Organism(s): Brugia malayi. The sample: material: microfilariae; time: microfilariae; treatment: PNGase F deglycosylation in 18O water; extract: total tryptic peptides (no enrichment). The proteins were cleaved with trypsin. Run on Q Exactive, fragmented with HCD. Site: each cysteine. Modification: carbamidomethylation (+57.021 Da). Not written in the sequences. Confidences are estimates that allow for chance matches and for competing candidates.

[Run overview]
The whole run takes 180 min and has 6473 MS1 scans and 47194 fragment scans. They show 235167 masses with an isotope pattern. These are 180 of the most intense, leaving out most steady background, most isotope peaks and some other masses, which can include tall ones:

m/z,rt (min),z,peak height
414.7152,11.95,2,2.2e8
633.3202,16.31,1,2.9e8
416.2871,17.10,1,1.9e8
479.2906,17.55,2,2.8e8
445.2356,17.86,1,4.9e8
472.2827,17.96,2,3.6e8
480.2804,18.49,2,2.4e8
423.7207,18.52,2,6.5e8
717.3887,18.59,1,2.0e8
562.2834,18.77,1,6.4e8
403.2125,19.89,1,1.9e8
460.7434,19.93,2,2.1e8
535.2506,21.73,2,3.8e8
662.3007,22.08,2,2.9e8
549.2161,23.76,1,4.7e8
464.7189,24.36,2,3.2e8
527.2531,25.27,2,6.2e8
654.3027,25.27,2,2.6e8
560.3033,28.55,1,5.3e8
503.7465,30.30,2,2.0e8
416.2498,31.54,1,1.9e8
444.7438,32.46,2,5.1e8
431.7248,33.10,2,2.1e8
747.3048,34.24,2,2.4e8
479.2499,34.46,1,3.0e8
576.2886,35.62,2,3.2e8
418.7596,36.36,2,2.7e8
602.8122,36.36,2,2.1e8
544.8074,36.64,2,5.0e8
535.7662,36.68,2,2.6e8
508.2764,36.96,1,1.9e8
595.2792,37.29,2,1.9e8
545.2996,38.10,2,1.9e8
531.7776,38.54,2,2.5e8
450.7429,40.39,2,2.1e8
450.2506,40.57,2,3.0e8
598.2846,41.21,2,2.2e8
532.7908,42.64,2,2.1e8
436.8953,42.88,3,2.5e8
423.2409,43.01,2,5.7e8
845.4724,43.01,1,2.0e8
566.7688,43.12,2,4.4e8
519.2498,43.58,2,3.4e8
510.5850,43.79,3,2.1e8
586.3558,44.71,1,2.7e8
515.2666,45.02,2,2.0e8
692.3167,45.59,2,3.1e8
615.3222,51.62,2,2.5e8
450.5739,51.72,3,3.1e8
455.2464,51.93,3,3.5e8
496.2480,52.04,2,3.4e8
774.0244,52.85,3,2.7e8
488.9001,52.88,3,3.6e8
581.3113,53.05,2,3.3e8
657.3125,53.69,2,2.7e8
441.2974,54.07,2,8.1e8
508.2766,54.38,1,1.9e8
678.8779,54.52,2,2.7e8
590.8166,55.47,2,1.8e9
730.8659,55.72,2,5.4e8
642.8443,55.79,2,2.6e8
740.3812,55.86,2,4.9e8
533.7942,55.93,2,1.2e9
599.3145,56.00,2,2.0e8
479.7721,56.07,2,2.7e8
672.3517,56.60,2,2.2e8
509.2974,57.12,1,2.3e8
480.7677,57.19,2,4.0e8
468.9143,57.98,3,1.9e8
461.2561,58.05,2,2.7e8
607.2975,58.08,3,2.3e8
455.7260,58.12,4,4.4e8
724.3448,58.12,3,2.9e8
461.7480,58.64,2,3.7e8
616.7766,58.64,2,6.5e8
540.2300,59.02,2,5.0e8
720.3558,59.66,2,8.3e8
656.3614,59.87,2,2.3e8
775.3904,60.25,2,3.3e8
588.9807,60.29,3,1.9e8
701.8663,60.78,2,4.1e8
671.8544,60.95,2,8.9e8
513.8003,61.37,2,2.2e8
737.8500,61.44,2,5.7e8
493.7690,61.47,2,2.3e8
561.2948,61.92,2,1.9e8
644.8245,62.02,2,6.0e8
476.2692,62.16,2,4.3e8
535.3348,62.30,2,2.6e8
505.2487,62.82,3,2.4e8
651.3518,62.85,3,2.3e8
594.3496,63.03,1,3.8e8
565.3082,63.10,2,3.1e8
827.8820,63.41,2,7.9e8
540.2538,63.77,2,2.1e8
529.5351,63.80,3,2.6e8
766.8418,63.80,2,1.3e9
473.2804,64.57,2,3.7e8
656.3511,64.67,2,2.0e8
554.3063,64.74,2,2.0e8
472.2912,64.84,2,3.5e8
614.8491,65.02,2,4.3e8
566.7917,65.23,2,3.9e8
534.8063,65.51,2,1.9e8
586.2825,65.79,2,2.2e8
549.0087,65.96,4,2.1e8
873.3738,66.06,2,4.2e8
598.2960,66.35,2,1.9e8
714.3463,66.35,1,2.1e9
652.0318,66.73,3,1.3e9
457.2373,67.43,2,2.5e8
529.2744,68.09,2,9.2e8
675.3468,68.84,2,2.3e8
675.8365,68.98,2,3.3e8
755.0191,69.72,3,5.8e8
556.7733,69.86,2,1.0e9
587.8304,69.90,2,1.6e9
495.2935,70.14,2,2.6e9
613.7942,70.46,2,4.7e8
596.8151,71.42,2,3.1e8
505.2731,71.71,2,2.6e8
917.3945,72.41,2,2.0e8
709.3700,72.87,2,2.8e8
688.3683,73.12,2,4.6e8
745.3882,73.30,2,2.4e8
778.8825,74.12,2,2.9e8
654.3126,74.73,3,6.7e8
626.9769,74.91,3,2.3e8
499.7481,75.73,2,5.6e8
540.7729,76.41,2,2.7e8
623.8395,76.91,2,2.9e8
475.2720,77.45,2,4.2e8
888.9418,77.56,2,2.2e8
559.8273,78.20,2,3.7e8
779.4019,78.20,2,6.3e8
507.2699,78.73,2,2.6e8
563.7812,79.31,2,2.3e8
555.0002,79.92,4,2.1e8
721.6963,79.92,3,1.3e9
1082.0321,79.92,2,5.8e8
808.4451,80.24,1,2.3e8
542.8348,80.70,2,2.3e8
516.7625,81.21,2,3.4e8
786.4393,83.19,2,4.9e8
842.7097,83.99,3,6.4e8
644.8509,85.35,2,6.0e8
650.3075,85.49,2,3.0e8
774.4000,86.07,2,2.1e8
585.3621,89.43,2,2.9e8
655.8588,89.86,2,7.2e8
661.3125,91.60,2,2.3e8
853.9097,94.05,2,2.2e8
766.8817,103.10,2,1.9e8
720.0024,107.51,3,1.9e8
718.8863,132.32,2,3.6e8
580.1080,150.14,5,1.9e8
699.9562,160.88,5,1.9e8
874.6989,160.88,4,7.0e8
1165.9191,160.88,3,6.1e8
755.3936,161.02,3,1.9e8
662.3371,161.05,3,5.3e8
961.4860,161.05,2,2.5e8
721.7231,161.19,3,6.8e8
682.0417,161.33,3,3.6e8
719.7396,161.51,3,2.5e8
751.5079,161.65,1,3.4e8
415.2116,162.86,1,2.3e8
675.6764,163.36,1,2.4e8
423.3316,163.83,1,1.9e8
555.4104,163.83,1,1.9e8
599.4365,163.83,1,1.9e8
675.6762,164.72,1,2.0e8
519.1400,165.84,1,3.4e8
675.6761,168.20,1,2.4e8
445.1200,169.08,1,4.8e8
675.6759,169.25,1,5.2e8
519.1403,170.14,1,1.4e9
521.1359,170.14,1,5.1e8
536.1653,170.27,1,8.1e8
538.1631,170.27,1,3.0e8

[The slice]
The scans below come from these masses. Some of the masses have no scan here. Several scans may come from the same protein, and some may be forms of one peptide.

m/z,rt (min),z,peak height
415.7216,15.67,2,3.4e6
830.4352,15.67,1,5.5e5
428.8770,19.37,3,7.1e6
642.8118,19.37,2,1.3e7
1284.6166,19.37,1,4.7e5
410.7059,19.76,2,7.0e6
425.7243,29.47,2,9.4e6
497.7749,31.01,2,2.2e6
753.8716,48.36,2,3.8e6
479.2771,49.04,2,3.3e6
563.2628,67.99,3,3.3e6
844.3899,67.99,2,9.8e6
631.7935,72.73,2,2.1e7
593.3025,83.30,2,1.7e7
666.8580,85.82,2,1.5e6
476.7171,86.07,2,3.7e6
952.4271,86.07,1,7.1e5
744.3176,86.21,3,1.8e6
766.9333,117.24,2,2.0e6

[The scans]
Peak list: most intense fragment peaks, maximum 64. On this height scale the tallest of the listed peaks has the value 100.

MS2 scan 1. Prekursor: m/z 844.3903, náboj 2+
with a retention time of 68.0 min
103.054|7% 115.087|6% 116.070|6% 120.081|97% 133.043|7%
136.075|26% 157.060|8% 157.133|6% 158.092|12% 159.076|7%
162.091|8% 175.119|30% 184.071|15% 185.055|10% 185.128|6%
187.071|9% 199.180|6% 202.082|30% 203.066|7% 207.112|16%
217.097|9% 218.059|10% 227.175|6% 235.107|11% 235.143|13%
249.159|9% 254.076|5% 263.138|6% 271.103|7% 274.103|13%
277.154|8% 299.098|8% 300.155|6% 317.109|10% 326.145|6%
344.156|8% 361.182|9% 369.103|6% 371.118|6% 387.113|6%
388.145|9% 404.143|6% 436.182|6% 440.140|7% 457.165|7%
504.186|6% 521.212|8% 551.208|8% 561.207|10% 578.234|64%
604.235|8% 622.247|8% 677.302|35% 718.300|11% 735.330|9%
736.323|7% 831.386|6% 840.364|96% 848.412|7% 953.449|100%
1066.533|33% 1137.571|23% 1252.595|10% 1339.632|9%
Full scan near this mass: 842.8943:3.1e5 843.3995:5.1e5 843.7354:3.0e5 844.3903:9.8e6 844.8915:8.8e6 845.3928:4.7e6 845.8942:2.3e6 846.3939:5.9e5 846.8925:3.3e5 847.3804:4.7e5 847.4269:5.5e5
Proposed peptide: FSNSDAIIYVGCGER
Match confidence: high
From: H(+)-transporting two-sector ATPase (bma-vha-13, A0A0J9XZN0)
What each peak is: 120.081 (Imm-F), 133.043 (Imm-C(cam)), 136.075 (Imm-Y), 157.133 (internal-AI-28), 158.092 (y1-17), 159.076 (internal-DA-28), 175.119 (y1), 184.071 (internal-SN-18), 185.055 (internal-SD-18), 185.128 (internal-AI), 187.071 (internal-DA), 199.180 (internal-II-28), 202.082 (internal-SN), 203.066 (internal-SD), 207.112 (a2), 217.097 (b2-18), 218.059 (internal-GC), 227.175 (internal-II), 235.107 (b2), 235.143 (internal-YV-28), 249.159 (internal-IY-28), 263.138 (internal-YV), 274.103 (internal-SDA), 277.154 (internal-IY), 299.098 (internal-NSD-18), 300.155 (internal-DAI), 317.109 (internal-NSD), 344.156 (y3-17), 361.182 (y3), 388.145 (internal-NSDA), 404.143 (internal-SNSD), 436.182 (b4), 504.186 (y4-17), 521.212 (y4), 551.208 (b5), 561.207 (y5-17), 578.234 (y5), 604.235 (b6-18), 622.247 (b6), 677.302 (y6), 718.300 (b7-17), 735.330 (b7), 831.386 (b8-17), 840.364 (y7), 848.412 (b8), 953.449 (y8), 1066.533 (y9), 1137.571 (y10), 1252.595 (y11), 1339.632 (y12)

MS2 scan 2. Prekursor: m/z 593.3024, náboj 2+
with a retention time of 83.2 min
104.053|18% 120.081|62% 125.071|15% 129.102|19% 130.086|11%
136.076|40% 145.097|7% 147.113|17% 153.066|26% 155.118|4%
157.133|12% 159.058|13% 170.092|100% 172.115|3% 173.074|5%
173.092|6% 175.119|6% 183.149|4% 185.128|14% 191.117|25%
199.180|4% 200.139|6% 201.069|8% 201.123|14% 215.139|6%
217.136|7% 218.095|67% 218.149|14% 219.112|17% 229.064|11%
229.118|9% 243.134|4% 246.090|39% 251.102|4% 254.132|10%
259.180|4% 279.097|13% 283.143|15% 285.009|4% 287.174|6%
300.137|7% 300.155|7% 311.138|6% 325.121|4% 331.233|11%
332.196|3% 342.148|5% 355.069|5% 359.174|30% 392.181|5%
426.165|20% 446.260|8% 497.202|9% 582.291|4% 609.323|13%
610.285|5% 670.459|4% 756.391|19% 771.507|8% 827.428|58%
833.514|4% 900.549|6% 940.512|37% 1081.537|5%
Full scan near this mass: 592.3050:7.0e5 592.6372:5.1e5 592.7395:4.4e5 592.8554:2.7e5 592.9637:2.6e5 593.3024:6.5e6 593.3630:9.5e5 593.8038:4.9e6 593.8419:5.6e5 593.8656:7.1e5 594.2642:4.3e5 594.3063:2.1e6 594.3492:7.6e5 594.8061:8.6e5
Proposed peptide: NMIAFYDLAK
Match confidence: high
From: H(+)-transporting two-sector ATPase (bma-vha-13, A0A0J9XZN0)
What each peak is: 104.053 (Imm-M), 120.081 (Imm-F), 129.102 (y1-18), 130.086 (y1-17), 136.076 (Imm-Y), 147.113 (y1), 157.133 (internal-IA-28), 185.128 (internal-IA), 191.117 (internal-AF-28), 200.139 (y2-18), 201.123 (y2-17), 218.095 (a2), 218.149 (y2), 219.112 (internal-AF), 229.064 (b2-17), 229.118 (internal-DL), 246.090 (b2), 251.102 (internal-YD-28), 279.097 (internal-YD), 283.143 (internal-FY-28), 300.155 (internal-DLA), 311.138 (internal-FY), 331.233 (y3), 332.196 (internal-IAF), 342.148 (b3-17), 359.174 (b3), 392.181 (internal-YDL), 426.165 (internal-FYD), 446.260 (y4), 497.202 (internal-AFYD), 609.323 (y5), 756.391 (y6), 827.428 (y7), 940.512 (y8)

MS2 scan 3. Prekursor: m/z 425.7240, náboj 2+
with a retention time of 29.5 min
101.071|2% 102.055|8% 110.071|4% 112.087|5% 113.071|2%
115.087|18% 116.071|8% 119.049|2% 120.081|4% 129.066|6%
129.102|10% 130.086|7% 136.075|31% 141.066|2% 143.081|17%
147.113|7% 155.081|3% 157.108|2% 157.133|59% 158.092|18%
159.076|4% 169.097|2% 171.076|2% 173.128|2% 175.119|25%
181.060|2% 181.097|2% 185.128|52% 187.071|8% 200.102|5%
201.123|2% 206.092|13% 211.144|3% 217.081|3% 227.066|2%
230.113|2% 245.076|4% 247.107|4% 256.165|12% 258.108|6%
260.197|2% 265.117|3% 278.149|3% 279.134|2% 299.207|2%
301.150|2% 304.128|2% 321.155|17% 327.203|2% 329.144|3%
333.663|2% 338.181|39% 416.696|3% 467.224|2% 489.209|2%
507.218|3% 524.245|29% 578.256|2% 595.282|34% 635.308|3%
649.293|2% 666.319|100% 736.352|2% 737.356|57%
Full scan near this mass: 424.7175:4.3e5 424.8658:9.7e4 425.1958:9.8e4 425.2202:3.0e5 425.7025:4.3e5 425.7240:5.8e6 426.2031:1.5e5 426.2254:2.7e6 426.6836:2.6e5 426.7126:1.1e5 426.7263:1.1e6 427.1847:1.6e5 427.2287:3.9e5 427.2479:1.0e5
Proposed peptide: IAAAGEYR
Match confidence: high
From: H(+)-transporting two-sector ATPase (bma-vha-13, A0A0J9XZN0)
What each peak is: 101.071 (internal-AG-28), 102.055 (Imm-E), 112.087 (Imm-R-17), 115.087 (internal-AA-28), 129.066 (internal-AG), 136.075 (Imm-Y), 143.081 (internal-AA), 157.108 (y1-18), 157.133 (a2), 158.092 (y1-17), 159.076 (internal-GE-28), 175.119 (y1), 185.128 (b2), 187.071 (internal-GE), 200.102 (internal-AAG), 256.165 (b3), 258.108 (internal-AGE), 299.207 (a4), 321.155 (y2-17), 327.203 (b4), 329.144 (internal-AAGE), 333.663 (y6^2+), 338.181 (y2), 467.224 (y3), 507.218 (y4-17), 524.245 (y4), 578.256 (y5-17), 595.282 (y5), 649.293 (y6-17), 666.319 (y6), 737.356 (y7)

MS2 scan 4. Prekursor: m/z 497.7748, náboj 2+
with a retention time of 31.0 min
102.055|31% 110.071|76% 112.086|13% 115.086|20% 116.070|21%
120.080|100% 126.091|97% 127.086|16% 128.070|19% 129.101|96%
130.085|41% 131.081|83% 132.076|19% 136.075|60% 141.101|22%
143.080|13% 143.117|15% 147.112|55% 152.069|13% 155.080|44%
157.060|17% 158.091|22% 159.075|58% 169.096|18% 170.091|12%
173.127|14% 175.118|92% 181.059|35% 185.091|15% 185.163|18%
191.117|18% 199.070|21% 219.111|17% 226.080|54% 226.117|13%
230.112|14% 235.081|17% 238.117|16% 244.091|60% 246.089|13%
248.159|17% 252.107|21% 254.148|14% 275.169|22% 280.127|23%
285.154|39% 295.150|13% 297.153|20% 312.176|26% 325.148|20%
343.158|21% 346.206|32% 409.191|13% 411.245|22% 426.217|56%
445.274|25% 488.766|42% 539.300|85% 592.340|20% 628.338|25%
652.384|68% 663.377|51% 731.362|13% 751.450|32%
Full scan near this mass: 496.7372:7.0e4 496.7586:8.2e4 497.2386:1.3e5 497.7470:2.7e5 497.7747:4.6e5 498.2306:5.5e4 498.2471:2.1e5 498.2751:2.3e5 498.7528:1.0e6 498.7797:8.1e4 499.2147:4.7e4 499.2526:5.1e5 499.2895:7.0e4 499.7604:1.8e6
Proposed peptide: ENVLINHR
Match confidence: high
From: H(+)-transporting two-sector ATPase (bma-vha-13, A0A0J9XZN0)
What each peak is: 102.055 (a1), 110.071 (Imm-H), 112.086 (Imm-R-17), 158.091 (y1-17), 175.118 (y1), 226.080 (b2-18), 244.091 (b2), 295.150 (y2-17), 312.176 (y2), 325.148 (b3-18), 343.158 (b3), 409.191 (y3-17), 426.217 (y3), 488.766 (prec-18^2+), 539.300 (y4), 652.384 (y5), 751.450 (y6)

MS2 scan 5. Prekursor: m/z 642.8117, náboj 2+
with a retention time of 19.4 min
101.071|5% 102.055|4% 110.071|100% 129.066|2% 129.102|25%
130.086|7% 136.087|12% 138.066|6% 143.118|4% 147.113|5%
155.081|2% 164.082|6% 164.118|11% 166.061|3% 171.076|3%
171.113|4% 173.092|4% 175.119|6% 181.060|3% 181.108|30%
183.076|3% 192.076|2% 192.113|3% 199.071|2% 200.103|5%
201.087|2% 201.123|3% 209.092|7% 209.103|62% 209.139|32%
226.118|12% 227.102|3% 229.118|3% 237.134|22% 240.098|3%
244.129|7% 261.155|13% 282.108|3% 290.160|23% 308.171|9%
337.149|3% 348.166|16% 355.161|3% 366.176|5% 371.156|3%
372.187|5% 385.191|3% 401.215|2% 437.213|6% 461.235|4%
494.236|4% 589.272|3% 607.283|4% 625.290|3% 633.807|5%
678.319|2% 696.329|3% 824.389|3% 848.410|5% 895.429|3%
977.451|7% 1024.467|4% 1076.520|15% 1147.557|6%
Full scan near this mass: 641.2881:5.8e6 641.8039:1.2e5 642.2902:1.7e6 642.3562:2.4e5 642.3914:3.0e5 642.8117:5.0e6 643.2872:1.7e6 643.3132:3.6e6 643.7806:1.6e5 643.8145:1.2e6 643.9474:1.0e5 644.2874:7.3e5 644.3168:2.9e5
Proposed peptide: HAVESTAQAENK
Match confidence: high
From: H(+)-transporting two-sector ATPase (bma-vha-13, A0A0J9XZN0)
What each peak is: 101.071 (Imm-Q), 102.055 (Imm-E), 110.071 (Imm-H), 129.102 (y1-18), 130.086 (y1-17), 143.118 (internal-AV-28), 147.113 (y1), 155.081 (internal-TA-18), 171.113 (internal-AV), 173.092 (internal-TA), 181.108 (a2), 183.076 (internal-AE-18), 200.103 (internal-AQ), 201.087 (internal-AE), 201.123 (internal-VE-28), 209.103 (b2), 229.118 (internal-VE), 244.129 (y2-17), 261.155 (y2), 290.160 (b3-18), 308.171 (b3), 372.187 (y3-18), 437.213 (b4), 461.235 (y4), 607.283 (b6-18), 625.290 (b6), 633.807 (prec-18^2+), 678.319 (b7-18), 696.329 (b7), 824.389 (b8), 848.410 (y8), 895.429 (b9), 977.451 (y9), 1024.467 (b10), 1076.520 (y10), 1147.557 (y11)

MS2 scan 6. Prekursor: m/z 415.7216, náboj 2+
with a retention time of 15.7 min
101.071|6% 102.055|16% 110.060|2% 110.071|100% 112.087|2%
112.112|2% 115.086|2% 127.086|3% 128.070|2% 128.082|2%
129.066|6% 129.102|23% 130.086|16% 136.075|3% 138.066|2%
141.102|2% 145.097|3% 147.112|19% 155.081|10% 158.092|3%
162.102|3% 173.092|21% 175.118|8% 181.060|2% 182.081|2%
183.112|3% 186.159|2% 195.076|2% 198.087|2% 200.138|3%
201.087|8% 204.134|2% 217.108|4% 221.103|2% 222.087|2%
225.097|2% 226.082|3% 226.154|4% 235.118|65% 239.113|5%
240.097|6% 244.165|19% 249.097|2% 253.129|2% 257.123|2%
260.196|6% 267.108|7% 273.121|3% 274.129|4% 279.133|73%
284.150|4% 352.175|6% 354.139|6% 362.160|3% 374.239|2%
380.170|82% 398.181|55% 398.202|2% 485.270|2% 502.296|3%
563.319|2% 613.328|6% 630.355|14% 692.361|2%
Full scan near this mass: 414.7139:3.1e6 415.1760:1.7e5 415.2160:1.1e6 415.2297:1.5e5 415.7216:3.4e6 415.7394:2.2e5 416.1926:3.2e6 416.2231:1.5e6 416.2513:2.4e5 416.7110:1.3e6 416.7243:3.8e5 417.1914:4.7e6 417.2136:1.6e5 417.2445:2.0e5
Proposed peptide: AEQQNLK
Match confidence: fairly high
From: BMA-UNC-115, isoform b (Bma-unc-115, A0A0J9XTQ3)
What each peak is: 101.071 (Imm-Q), 102.055 (Imm-E), 129.102 (y1-18), 130.086 (y1-17), 147.112 (y1), 173.092 (a2), 201.087 (b2), 260.196 (y2), 374.239 (y3), 485.270 (y4-17), 502.296 (y4), 613.328 (y5-17), 630.355 (y5)

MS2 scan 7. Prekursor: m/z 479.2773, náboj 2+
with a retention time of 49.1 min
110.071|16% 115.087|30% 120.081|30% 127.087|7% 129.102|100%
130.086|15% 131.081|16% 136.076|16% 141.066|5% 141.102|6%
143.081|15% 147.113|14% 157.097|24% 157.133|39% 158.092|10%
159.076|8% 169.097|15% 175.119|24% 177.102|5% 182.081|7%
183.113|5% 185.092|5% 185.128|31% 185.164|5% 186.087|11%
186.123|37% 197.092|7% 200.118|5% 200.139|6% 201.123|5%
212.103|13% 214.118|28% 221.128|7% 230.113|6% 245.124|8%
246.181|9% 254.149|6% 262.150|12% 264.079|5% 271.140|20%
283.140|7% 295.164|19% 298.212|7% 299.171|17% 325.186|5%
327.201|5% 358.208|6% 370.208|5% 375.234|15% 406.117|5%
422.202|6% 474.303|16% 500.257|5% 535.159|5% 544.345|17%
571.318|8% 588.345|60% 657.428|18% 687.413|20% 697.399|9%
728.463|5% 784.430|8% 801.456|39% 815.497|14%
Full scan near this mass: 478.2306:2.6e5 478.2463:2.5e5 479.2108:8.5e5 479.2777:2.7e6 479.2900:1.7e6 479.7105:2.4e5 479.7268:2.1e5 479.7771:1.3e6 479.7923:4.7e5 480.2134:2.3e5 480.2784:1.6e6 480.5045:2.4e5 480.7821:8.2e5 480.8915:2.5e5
Proposed peptide: GVNVNVLSR
Match confidence: high
From: H(+)-transporting two-sector ATPase (bma-vha-13, A0A0J9XZN0)
What each peak is: 129.102 (a2), 157.097 (b2), 158.092 (y1-17), 175.119 (y1), 245.124 (y2-17), 262.150 (y2), 271.140 (b3), 327.201 (internal-NVL), 358.208 (y3-17), 370.208 (b4), 375.234 (y3), 474.303 (y4), 571.318 (y5-17), 588.345 (y5), 687.413 (y6), 784.430 (y7-17), 801.456 (y7)

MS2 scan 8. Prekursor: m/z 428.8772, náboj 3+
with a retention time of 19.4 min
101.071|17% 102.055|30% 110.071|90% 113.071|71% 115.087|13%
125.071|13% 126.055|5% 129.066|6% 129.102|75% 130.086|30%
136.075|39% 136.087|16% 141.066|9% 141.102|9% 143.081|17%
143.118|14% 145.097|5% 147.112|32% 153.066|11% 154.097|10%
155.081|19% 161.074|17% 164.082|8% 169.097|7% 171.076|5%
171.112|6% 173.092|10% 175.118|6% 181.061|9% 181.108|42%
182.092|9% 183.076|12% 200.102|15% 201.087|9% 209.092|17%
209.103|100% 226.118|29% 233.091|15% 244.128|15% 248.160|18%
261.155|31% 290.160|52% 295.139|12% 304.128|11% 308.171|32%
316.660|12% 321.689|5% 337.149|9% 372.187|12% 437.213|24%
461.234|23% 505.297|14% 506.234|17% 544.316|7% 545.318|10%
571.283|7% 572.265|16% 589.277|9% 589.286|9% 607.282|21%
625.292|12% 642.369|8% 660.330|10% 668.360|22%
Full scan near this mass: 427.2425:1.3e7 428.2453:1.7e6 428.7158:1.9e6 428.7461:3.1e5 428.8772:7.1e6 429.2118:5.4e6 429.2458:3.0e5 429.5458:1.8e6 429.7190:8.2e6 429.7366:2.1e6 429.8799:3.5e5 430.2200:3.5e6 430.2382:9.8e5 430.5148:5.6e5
The same neutral mass as scan 5, in a different charge state and at about the same time. Recurring here: that scan's b2, b3, b4, b6, y1, y2 and y4.
Proposed peptide: HAVESTAQAENK
Match confidence: high
From: H(+)-transporting two-sector ATPase (bma-vha-13, A0A0J9XZN0)
What each peak is: 101.071 (Imm-Q), 102.055 (Imm-E), 110.071 (Imm-H), 129.102 (y1-18), 130.086 (y1-17), 143.118 (internal-AV-28), 145.097 (internal-TA-28), 147.112 (y1), 155.081 (internal-TA-18), 171.112 (internal-AV), 173.092 (internal-TA), 181.108 (a2), 183.076 (internal-AE-18), 200.102 (internal-AQ), 201.087 (internal-AE), 209.103 (b2), 244.128 (y2-17), 261.155 (y2), 290.160 (b3-18), 308.171 (b3), 372.187 (y3-18), 437.213 (b4), 461.234 (y4), 506.234 (b5-18), 571.283 (y5-18), 572.265 (y5-17), 607.282 (b6-18), 625.292 (b6), 660.330 (y6)

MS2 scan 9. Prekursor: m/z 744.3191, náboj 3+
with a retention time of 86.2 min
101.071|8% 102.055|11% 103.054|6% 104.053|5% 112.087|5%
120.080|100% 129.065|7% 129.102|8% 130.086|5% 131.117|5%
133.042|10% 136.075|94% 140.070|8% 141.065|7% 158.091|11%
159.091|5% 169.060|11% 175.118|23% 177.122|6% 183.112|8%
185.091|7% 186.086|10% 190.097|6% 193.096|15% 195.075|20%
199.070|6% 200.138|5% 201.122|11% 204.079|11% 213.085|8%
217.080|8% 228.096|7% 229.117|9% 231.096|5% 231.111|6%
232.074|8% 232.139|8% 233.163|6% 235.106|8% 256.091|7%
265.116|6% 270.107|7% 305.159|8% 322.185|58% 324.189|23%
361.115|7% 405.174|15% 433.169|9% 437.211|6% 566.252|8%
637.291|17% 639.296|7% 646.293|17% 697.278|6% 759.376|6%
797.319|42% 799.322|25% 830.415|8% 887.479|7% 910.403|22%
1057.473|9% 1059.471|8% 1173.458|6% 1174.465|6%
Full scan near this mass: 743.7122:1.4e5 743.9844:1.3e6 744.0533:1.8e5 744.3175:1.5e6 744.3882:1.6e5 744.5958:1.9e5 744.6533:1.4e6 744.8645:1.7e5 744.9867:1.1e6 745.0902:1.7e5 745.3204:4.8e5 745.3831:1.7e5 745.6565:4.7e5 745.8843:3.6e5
Proposed peptide: ETGYYTGSEGQFLCAEDFR isolated at M+1
Match confidence: high
From: BMA-UNC-115, isoform b (Bma-unc-115, A0A0J9XTQ3)
What each peak is: 101.071 (Imm-Q), 102.055 (a1), 112.087 (Imm-R-17), 120.080 (Imm-F), 133.042 (Imm-C(cam)), 136.075 (Imm-Y), 158.091 (y1-17), 175.118 (y1), 186.086 (internal-GQ), 199.070 (internal-SE-18), 204.079 (internal-CA-28), 213.085 (b2-18), 217.080 (internal-SE), 231.096 (b2), 232.074 (internal-CA), 265.116 (internal-YT), 270.107 (b3-18), 305.159 (y2-17), 322.185 (y2), 361.115 (internal-CAE), 433.169 (b4-18), 437.211 (y3), 566.252 (y4), 637.291 (y5), 697.278 (b6-18), 797.319 (y6), 910.403 (y7), 1057.473 (y8), 1173.458 (b11), 1174.465 (b11 13C)

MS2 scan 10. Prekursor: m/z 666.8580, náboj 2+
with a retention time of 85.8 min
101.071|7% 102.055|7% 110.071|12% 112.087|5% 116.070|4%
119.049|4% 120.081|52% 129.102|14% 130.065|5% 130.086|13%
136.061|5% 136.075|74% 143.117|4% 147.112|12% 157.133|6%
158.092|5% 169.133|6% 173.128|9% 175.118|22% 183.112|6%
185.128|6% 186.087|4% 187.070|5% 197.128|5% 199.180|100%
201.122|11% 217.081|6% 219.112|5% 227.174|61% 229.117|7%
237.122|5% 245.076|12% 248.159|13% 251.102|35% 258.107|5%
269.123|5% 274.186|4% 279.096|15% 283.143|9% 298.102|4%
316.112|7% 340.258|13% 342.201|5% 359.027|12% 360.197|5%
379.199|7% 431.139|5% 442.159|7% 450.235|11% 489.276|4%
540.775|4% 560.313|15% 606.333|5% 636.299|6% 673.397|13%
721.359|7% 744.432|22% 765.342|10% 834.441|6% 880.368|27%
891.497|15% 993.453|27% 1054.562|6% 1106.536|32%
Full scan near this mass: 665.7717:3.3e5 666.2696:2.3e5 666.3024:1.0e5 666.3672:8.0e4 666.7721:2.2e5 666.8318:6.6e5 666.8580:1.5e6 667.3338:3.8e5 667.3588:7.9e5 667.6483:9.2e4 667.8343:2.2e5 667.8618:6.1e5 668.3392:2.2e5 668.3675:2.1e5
Proposed peptide: LIILDEADAMTK
Match confidence: high
From: Activator 1 subunit 5 (Bm4081, A0A1I9G4I2)
What each peak is: 102.055 (Imm-E), 129.102 (y1-18), 130.086 (y1-17), 147.112 (y1), 199.180 (a2), 227.174 (b2), 248.159 (y2), 258.107 (internal-ADA), 298.102 (internal-DEA-18), 316.112 (internal-DEA), 340.258 (b3), 342.201 (internal-ILD), 379.199 (y3), 431.139 (internal-DEAD), 450.235 (y4), 636.299 (y6), 765.342 (y7), 880.368 (y8), 993.453 (y9), 1106.536 (y10)

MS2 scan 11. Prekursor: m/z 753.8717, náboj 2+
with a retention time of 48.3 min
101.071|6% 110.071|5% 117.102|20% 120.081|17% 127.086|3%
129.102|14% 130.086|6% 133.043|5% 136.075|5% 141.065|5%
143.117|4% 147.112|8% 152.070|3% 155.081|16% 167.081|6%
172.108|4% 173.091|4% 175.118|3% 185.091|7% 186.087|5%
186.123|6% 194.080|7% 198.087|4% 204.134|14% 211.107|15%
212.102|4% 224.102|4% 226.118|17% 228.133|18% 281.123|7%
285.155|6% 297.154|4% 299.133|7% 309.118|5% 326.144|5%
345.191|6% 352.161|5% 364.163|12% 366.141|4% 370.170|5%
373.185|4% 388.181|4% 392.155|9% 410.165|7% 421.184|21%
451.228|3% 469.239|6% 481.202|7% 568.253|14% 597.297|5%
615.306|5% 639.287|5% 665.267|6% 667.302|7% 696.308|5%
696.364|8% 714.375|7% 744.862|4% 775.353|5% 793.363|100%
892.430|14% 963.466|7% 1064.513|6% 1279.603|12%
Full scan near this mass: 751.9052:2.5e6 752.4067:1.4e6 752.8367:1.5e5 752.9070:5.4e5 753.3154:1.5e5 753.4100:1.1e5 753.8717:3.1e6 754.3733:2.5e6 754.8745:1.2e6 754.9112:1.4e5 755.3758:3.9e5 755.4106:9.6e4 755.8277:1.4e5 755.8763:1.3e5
Proposed peptide: VQGGTTAVPGAFGCGK
Match confidence: high
From: H(+)-transporting two-sector ATPase (bma-vha-13, A0A0J9XZN0)
What each peak is: 101.071 (Imm-Q), 120.081 (Imm-F), 127.086 (internal-PG-28), 129.102 (y1-18), 130.086 (y1-17), 133.043 (Imm-C(cam)), 147.112 (y1), 155.081 (internal-PG), 173.091 (internal-TA), 186.087 (internal-QG), 186.123 (y2-18), 204.134 (y2), 211.107 (b2-17), 226.118 (internal-PGA), 228.133 (b2), 285.155 (b3), 364.163 (y3), 373.185 (internal-PGAF), 421.184 (y4), 568.253 (y5), 597.297 (b7-18), 615.306 (b7), 639.287 (y6), 696.308 (y7), 696.364 (b8-18), 714.375 (b8), 744.862 (prec-18^2+), 793.363 (y8), 892.430 (y9), 963.466 (y10), 1064.513 (y11), 1279.603 (y14)

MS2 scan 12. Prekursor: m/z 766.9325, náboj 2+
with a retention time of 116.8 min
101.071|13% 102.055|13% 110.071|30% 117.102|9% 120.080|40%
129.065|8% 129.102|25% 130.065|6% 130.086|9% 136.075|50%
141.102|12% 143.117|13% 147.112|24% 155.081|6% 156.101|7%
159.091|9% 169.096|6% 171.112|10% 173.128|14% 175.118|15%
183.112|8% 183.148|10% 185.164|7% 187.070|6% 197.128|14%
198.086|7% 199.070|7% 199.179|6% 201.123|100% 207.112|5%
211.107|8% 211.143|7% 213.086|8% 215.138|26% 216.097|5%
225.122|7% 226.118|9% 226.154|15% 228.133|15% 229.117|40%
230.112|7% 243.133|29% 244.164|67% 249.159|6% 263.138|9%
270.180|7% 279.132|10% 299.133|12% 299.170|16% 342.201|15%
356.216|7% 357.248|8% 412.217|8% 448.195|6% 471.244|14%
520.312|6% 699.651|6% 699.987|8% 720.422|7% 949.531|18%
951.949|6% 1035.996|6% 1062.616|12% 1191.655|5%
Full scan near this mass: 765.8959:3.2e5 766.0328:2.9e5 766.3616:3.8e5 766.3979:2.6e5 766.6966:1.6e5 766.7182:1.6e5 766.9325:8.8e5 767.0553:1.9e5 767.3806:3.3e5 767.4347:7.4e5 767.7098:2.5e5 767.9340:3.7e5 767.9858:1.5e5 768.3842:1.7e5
Proposed peptide: DILELTQSIYIPK
Match confidence: high
From: H(+)-transporting two-sector ATPase (bma-vha-13, A0A0J9XZN0)
What each peak is: 101.071 (Imm-Q), 102.055 (Imm-E), 129.102 (y1-18), 130.086 (y1-17), 136.075 (Imm-Y), 147.112 (y1), 183.148 (internal-IP-28), 197.128 (internal-LT-18), 198.086 (internal-QS-18), 201.123 (a2), 211.107 (b2-18), 211.143 (internal-IP), 215.138 (internal-LT), 216.097 (internal-QS), 225.122 (internal-LE-18), 226.154 (y2-18), 229.117 (b2), 230.112 (internal-TQ), 243.133 (internal-LE), 244.164 (y2), 342.201 (b3), 356.216 (internal-ILE), 357.248 (y3), 471.244 (b4), 520.312 (y4), 720.422 (y6), 949.531 (y8), 1062.616 (y9), 1191.655 (y10)

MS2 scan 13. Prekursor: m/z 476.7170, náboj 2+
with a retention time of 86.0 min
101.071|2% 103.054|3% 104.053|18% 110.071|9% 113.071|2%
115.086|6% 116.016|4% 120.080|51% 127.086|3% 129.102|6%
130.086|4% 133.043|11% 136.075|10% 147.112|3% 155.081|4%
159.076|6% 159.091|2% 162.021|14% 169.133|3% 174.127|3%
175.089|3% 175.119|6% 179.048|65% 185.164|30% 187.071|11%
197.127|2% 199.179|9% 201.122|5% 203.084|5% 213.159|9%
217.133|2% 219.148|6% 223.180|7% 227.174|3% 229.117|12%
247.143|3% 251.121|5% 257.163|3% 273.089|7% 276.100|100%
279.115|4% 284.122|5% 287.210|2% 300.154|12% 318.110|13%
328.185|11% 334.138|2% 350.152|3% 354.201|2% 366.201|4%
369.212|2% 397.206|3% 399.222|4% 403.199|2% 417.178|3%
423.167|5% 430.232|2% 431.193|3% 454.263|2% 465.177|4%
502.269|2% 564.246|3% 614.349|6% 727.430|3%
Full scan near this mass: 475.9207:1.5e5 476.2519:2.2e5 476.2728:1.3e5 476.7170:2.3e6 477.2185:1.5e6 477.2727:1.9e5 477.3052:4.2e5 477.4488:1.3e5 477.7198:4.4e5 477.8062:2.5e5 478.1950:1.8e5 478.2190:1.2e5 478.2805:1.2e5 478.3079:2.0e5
Proposed peptide: VLDAMFPC
Match confidence: high
From: H(+)-transporting two-sector ATPase (bma-vha-13, A0A0J9XZN0)
What each peak is: 104.053 (Imm-M), 120.080 (Imm-F), 133.043 (Imm-C(cam)), 159.076 (internal-DA-28), 175.089 (internal-AM-28), 179.048 (y1), 185.164 (a2), 187.071 (internal-DA), 201.122 (internal-LD-28), 203.084 (internal-AM), 213.159 (b2), 229.117 (internal-LD), 251.121 (internal-MF-28), 276.100 (y2), 279.115 (internal-MF), 300.154 (internal-LDA), 318.110 (internal-DAM), 328.185 (b3), 350.152 (internal-AMF), 399.222 (b4), 423.167 (y3), 431.193 (internal-LDAM), 465.177 (internal-DAMF)

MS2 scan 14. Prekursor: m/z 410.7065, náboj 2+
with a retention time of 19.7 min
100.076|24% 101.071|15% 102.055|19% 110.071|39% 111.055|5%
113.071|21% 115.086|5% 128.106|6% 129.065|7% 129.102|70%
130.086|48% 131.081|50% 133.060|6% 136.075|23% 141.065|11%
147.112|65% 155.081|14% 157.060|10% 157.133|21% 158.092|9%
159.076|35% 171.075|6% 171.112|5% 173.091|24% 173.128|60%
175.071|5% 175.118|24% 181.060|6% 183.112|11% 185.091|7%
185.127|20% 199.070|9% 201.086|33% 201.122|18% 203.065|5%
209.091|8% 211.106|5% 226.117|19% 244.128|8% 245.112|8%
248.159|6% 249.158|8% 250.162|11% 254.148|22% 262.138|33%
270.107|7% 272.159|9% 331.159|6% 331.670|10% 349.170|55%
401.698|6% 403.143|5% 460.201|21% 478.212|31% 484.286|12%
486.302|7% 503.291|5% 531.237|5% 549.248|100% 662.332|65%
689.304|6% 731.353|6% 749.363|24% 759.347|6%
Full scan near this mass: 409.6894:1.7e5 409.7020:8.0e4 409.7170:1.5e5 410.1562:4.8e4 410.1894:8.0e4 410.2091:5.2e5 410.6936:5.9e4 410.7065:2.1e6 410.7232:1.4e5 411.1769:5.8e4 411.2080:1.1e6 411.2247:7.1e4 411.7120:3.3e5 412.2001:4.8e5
Proposed peptide: ASLAESDK
Match confidence: high
From: H(+)-transporting two-sector ATPase (bma-vha-13, A0A0J9XZN0)
What each peak is: 102.055 (Imm-E), 129.102 (y1-18), 130.086 (y1-17), 131.081 (a2), 141.065 (b2-18), 147.112 (y1), 157.133 (internal-LA-28), 159.076 (b2), 173.091 (internal-AE-28), 173.128 (internal-SL-28), 175.071 (internal-SD-28), 183.112 (internal-SL-18), 185.127 (internal-LA), 201.086 (internal-AE), 201.122 (internal-SL), 203.065 (internal-SD), 244.128 (y2-18), 245.112 (y2-17), 254.148 (b3-18), 262.138 (y2), 272.159 (b3), 331.159 (y3-18), 331.670 (y6^2+), 349.170 (y3), 401.698 (prec-18^2+), 403.143 (internal-AESD), 460.201 (y4-18), 478.212 (y4), 531.237 (y5-18), 549.248 (y5), 662.332 (y6), 731.353 (y7-18), 749.363 (y7)

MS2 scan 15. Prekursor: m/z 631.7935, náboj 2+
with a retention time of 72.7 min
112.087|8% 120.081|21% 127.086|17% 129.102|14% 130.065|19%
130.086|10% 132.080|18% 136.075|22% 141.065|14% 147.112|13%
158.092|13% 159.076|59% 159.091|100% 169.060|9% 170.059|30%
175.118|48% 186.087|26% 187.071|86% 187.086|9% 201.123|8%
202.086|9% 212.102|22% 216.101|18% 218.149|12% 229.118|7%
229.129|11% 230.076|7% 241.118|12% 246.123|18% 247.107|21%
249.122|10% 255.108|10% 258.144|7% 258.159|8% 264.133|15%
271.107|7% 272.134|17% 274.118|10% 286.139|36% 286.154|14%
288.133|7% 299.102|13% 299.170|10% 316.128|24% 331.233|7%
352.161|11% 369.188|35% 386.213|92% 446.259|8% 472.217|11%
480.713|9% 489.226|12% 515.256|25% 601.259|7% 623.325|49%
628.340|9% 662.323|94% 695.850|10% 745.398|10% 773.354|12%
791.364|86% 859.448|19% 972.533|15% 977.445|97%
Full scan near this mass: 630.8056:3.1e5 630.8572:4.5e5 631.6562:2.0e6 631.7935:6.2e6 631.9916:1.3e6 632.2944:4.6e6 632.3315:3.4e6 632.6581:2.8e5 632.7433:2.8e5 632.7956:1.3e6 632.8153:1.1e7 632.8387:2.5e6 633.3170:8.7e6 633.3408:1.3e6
Proposed peptide: DAVWEFEPNR
Match confidence: high
From: H(+)-transporting two-sector ATPase (bma-vha-13, A0A0J9XZN0)
What each peak is: 112.087 (Imm-R-17), 120.081 (Imm-F), 158.092 (y1-17), 159.076 (a2), 159.091 (Imm-W), 169.060 (b2-18), 175.118 (y1), 187.071 (b2), 212.102 (internal-PN), 258.144 (a3), 258.159 (internal-VW-28), 272.134 (y2-17), 286.139 (b3), 286.154 (internal-VW), 288.133 (internal-WE-28), 316.128 (internal-WE), 369.188 (y3-17), 386.213 (y3), 472.217 (b4), 480.713 (y7-17^2+), 489.226 (y7^2+), 515.256 (y4), 601.259 (b5), 662.323 (y5), 773.354 (y6-18), 791.364 (y6), 977.445 (y7)
Probably co-isolated: QYLNDALDLAK [z=2] - 147.112 (y1), 218.149 (y2), 331.233 (y3), 446.259 (y4), 859.448 (y8), 972.533 (y9)

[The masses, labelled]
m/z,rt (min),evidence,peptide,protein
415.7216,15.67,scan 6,AEQQNLK,Bma-unc-115
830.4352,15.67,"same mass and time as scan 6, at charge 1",AEQQNLK,Bma-unc-115
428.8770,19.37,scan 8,HAVESTAQAENK,bma-vha-13
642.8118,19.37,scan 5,HAVESTAQAENK,bma-vha-13
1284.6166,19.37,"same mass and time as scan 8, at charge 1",HAVESTAQAENK,bma-vha-13
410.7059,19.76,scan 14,ASLAESDK,bma-vha-13
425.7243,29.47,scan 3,IAAAGEYR,bma-vha-13
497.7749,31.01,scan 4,ENVLINHR,bma-vha-13
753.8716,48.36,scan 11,VQGGTTAVPGAFGCGK,bma-vha-13
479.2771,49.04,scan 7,GVNVNVLSR,bma-vha-13
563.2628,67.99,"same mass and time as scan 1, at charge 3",FSNSDAIIYVGCGER,bma-vha-13
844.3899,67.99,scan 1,FSNSDAIIYVGCGER,bma-vha-13
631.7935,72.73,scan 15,DAVWEFEPNR,bma-vha-13
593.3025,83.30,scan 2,NMIAFYDLAK,bma-vha-13
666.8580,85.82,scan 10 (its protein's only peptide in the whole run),LIILDEADAMTK,Activator 1 subunit 5 (A0A1I9G4I2) (rests on one peptide)
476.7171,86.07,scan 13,VLDAMFPC,bma-vha-13
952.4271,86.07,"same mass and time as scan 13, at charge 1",VLDAMFPC,bma-vha-13
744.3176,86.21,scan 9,ETGYYTGSEGQFLCAEDFR isolated at M+1,Bma-unc-115
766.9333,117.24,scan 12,DILELTQSIYIPK,bma-vha-13

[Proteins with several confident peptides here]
- Scans 1, 2, 3, 4, 5, 7, 8, 11, 12, 13, 14 and 15: 11 peptides of H(+)-transporting two-sector ATPase (bma-vha-13, A0A0J9XZN0). These scans cover residues 106-137, 156-163, 177-184, 231-254, 264-278, 497-504 and 541-562 of its 615 residues.
- Scans 6 and 9: 2 peptides of BMA-UNC-115, isoform b (Bma-unc-115, A0A0J9XTQ3). These scans cover residues 77-95 and 105-111 of its 669 residues.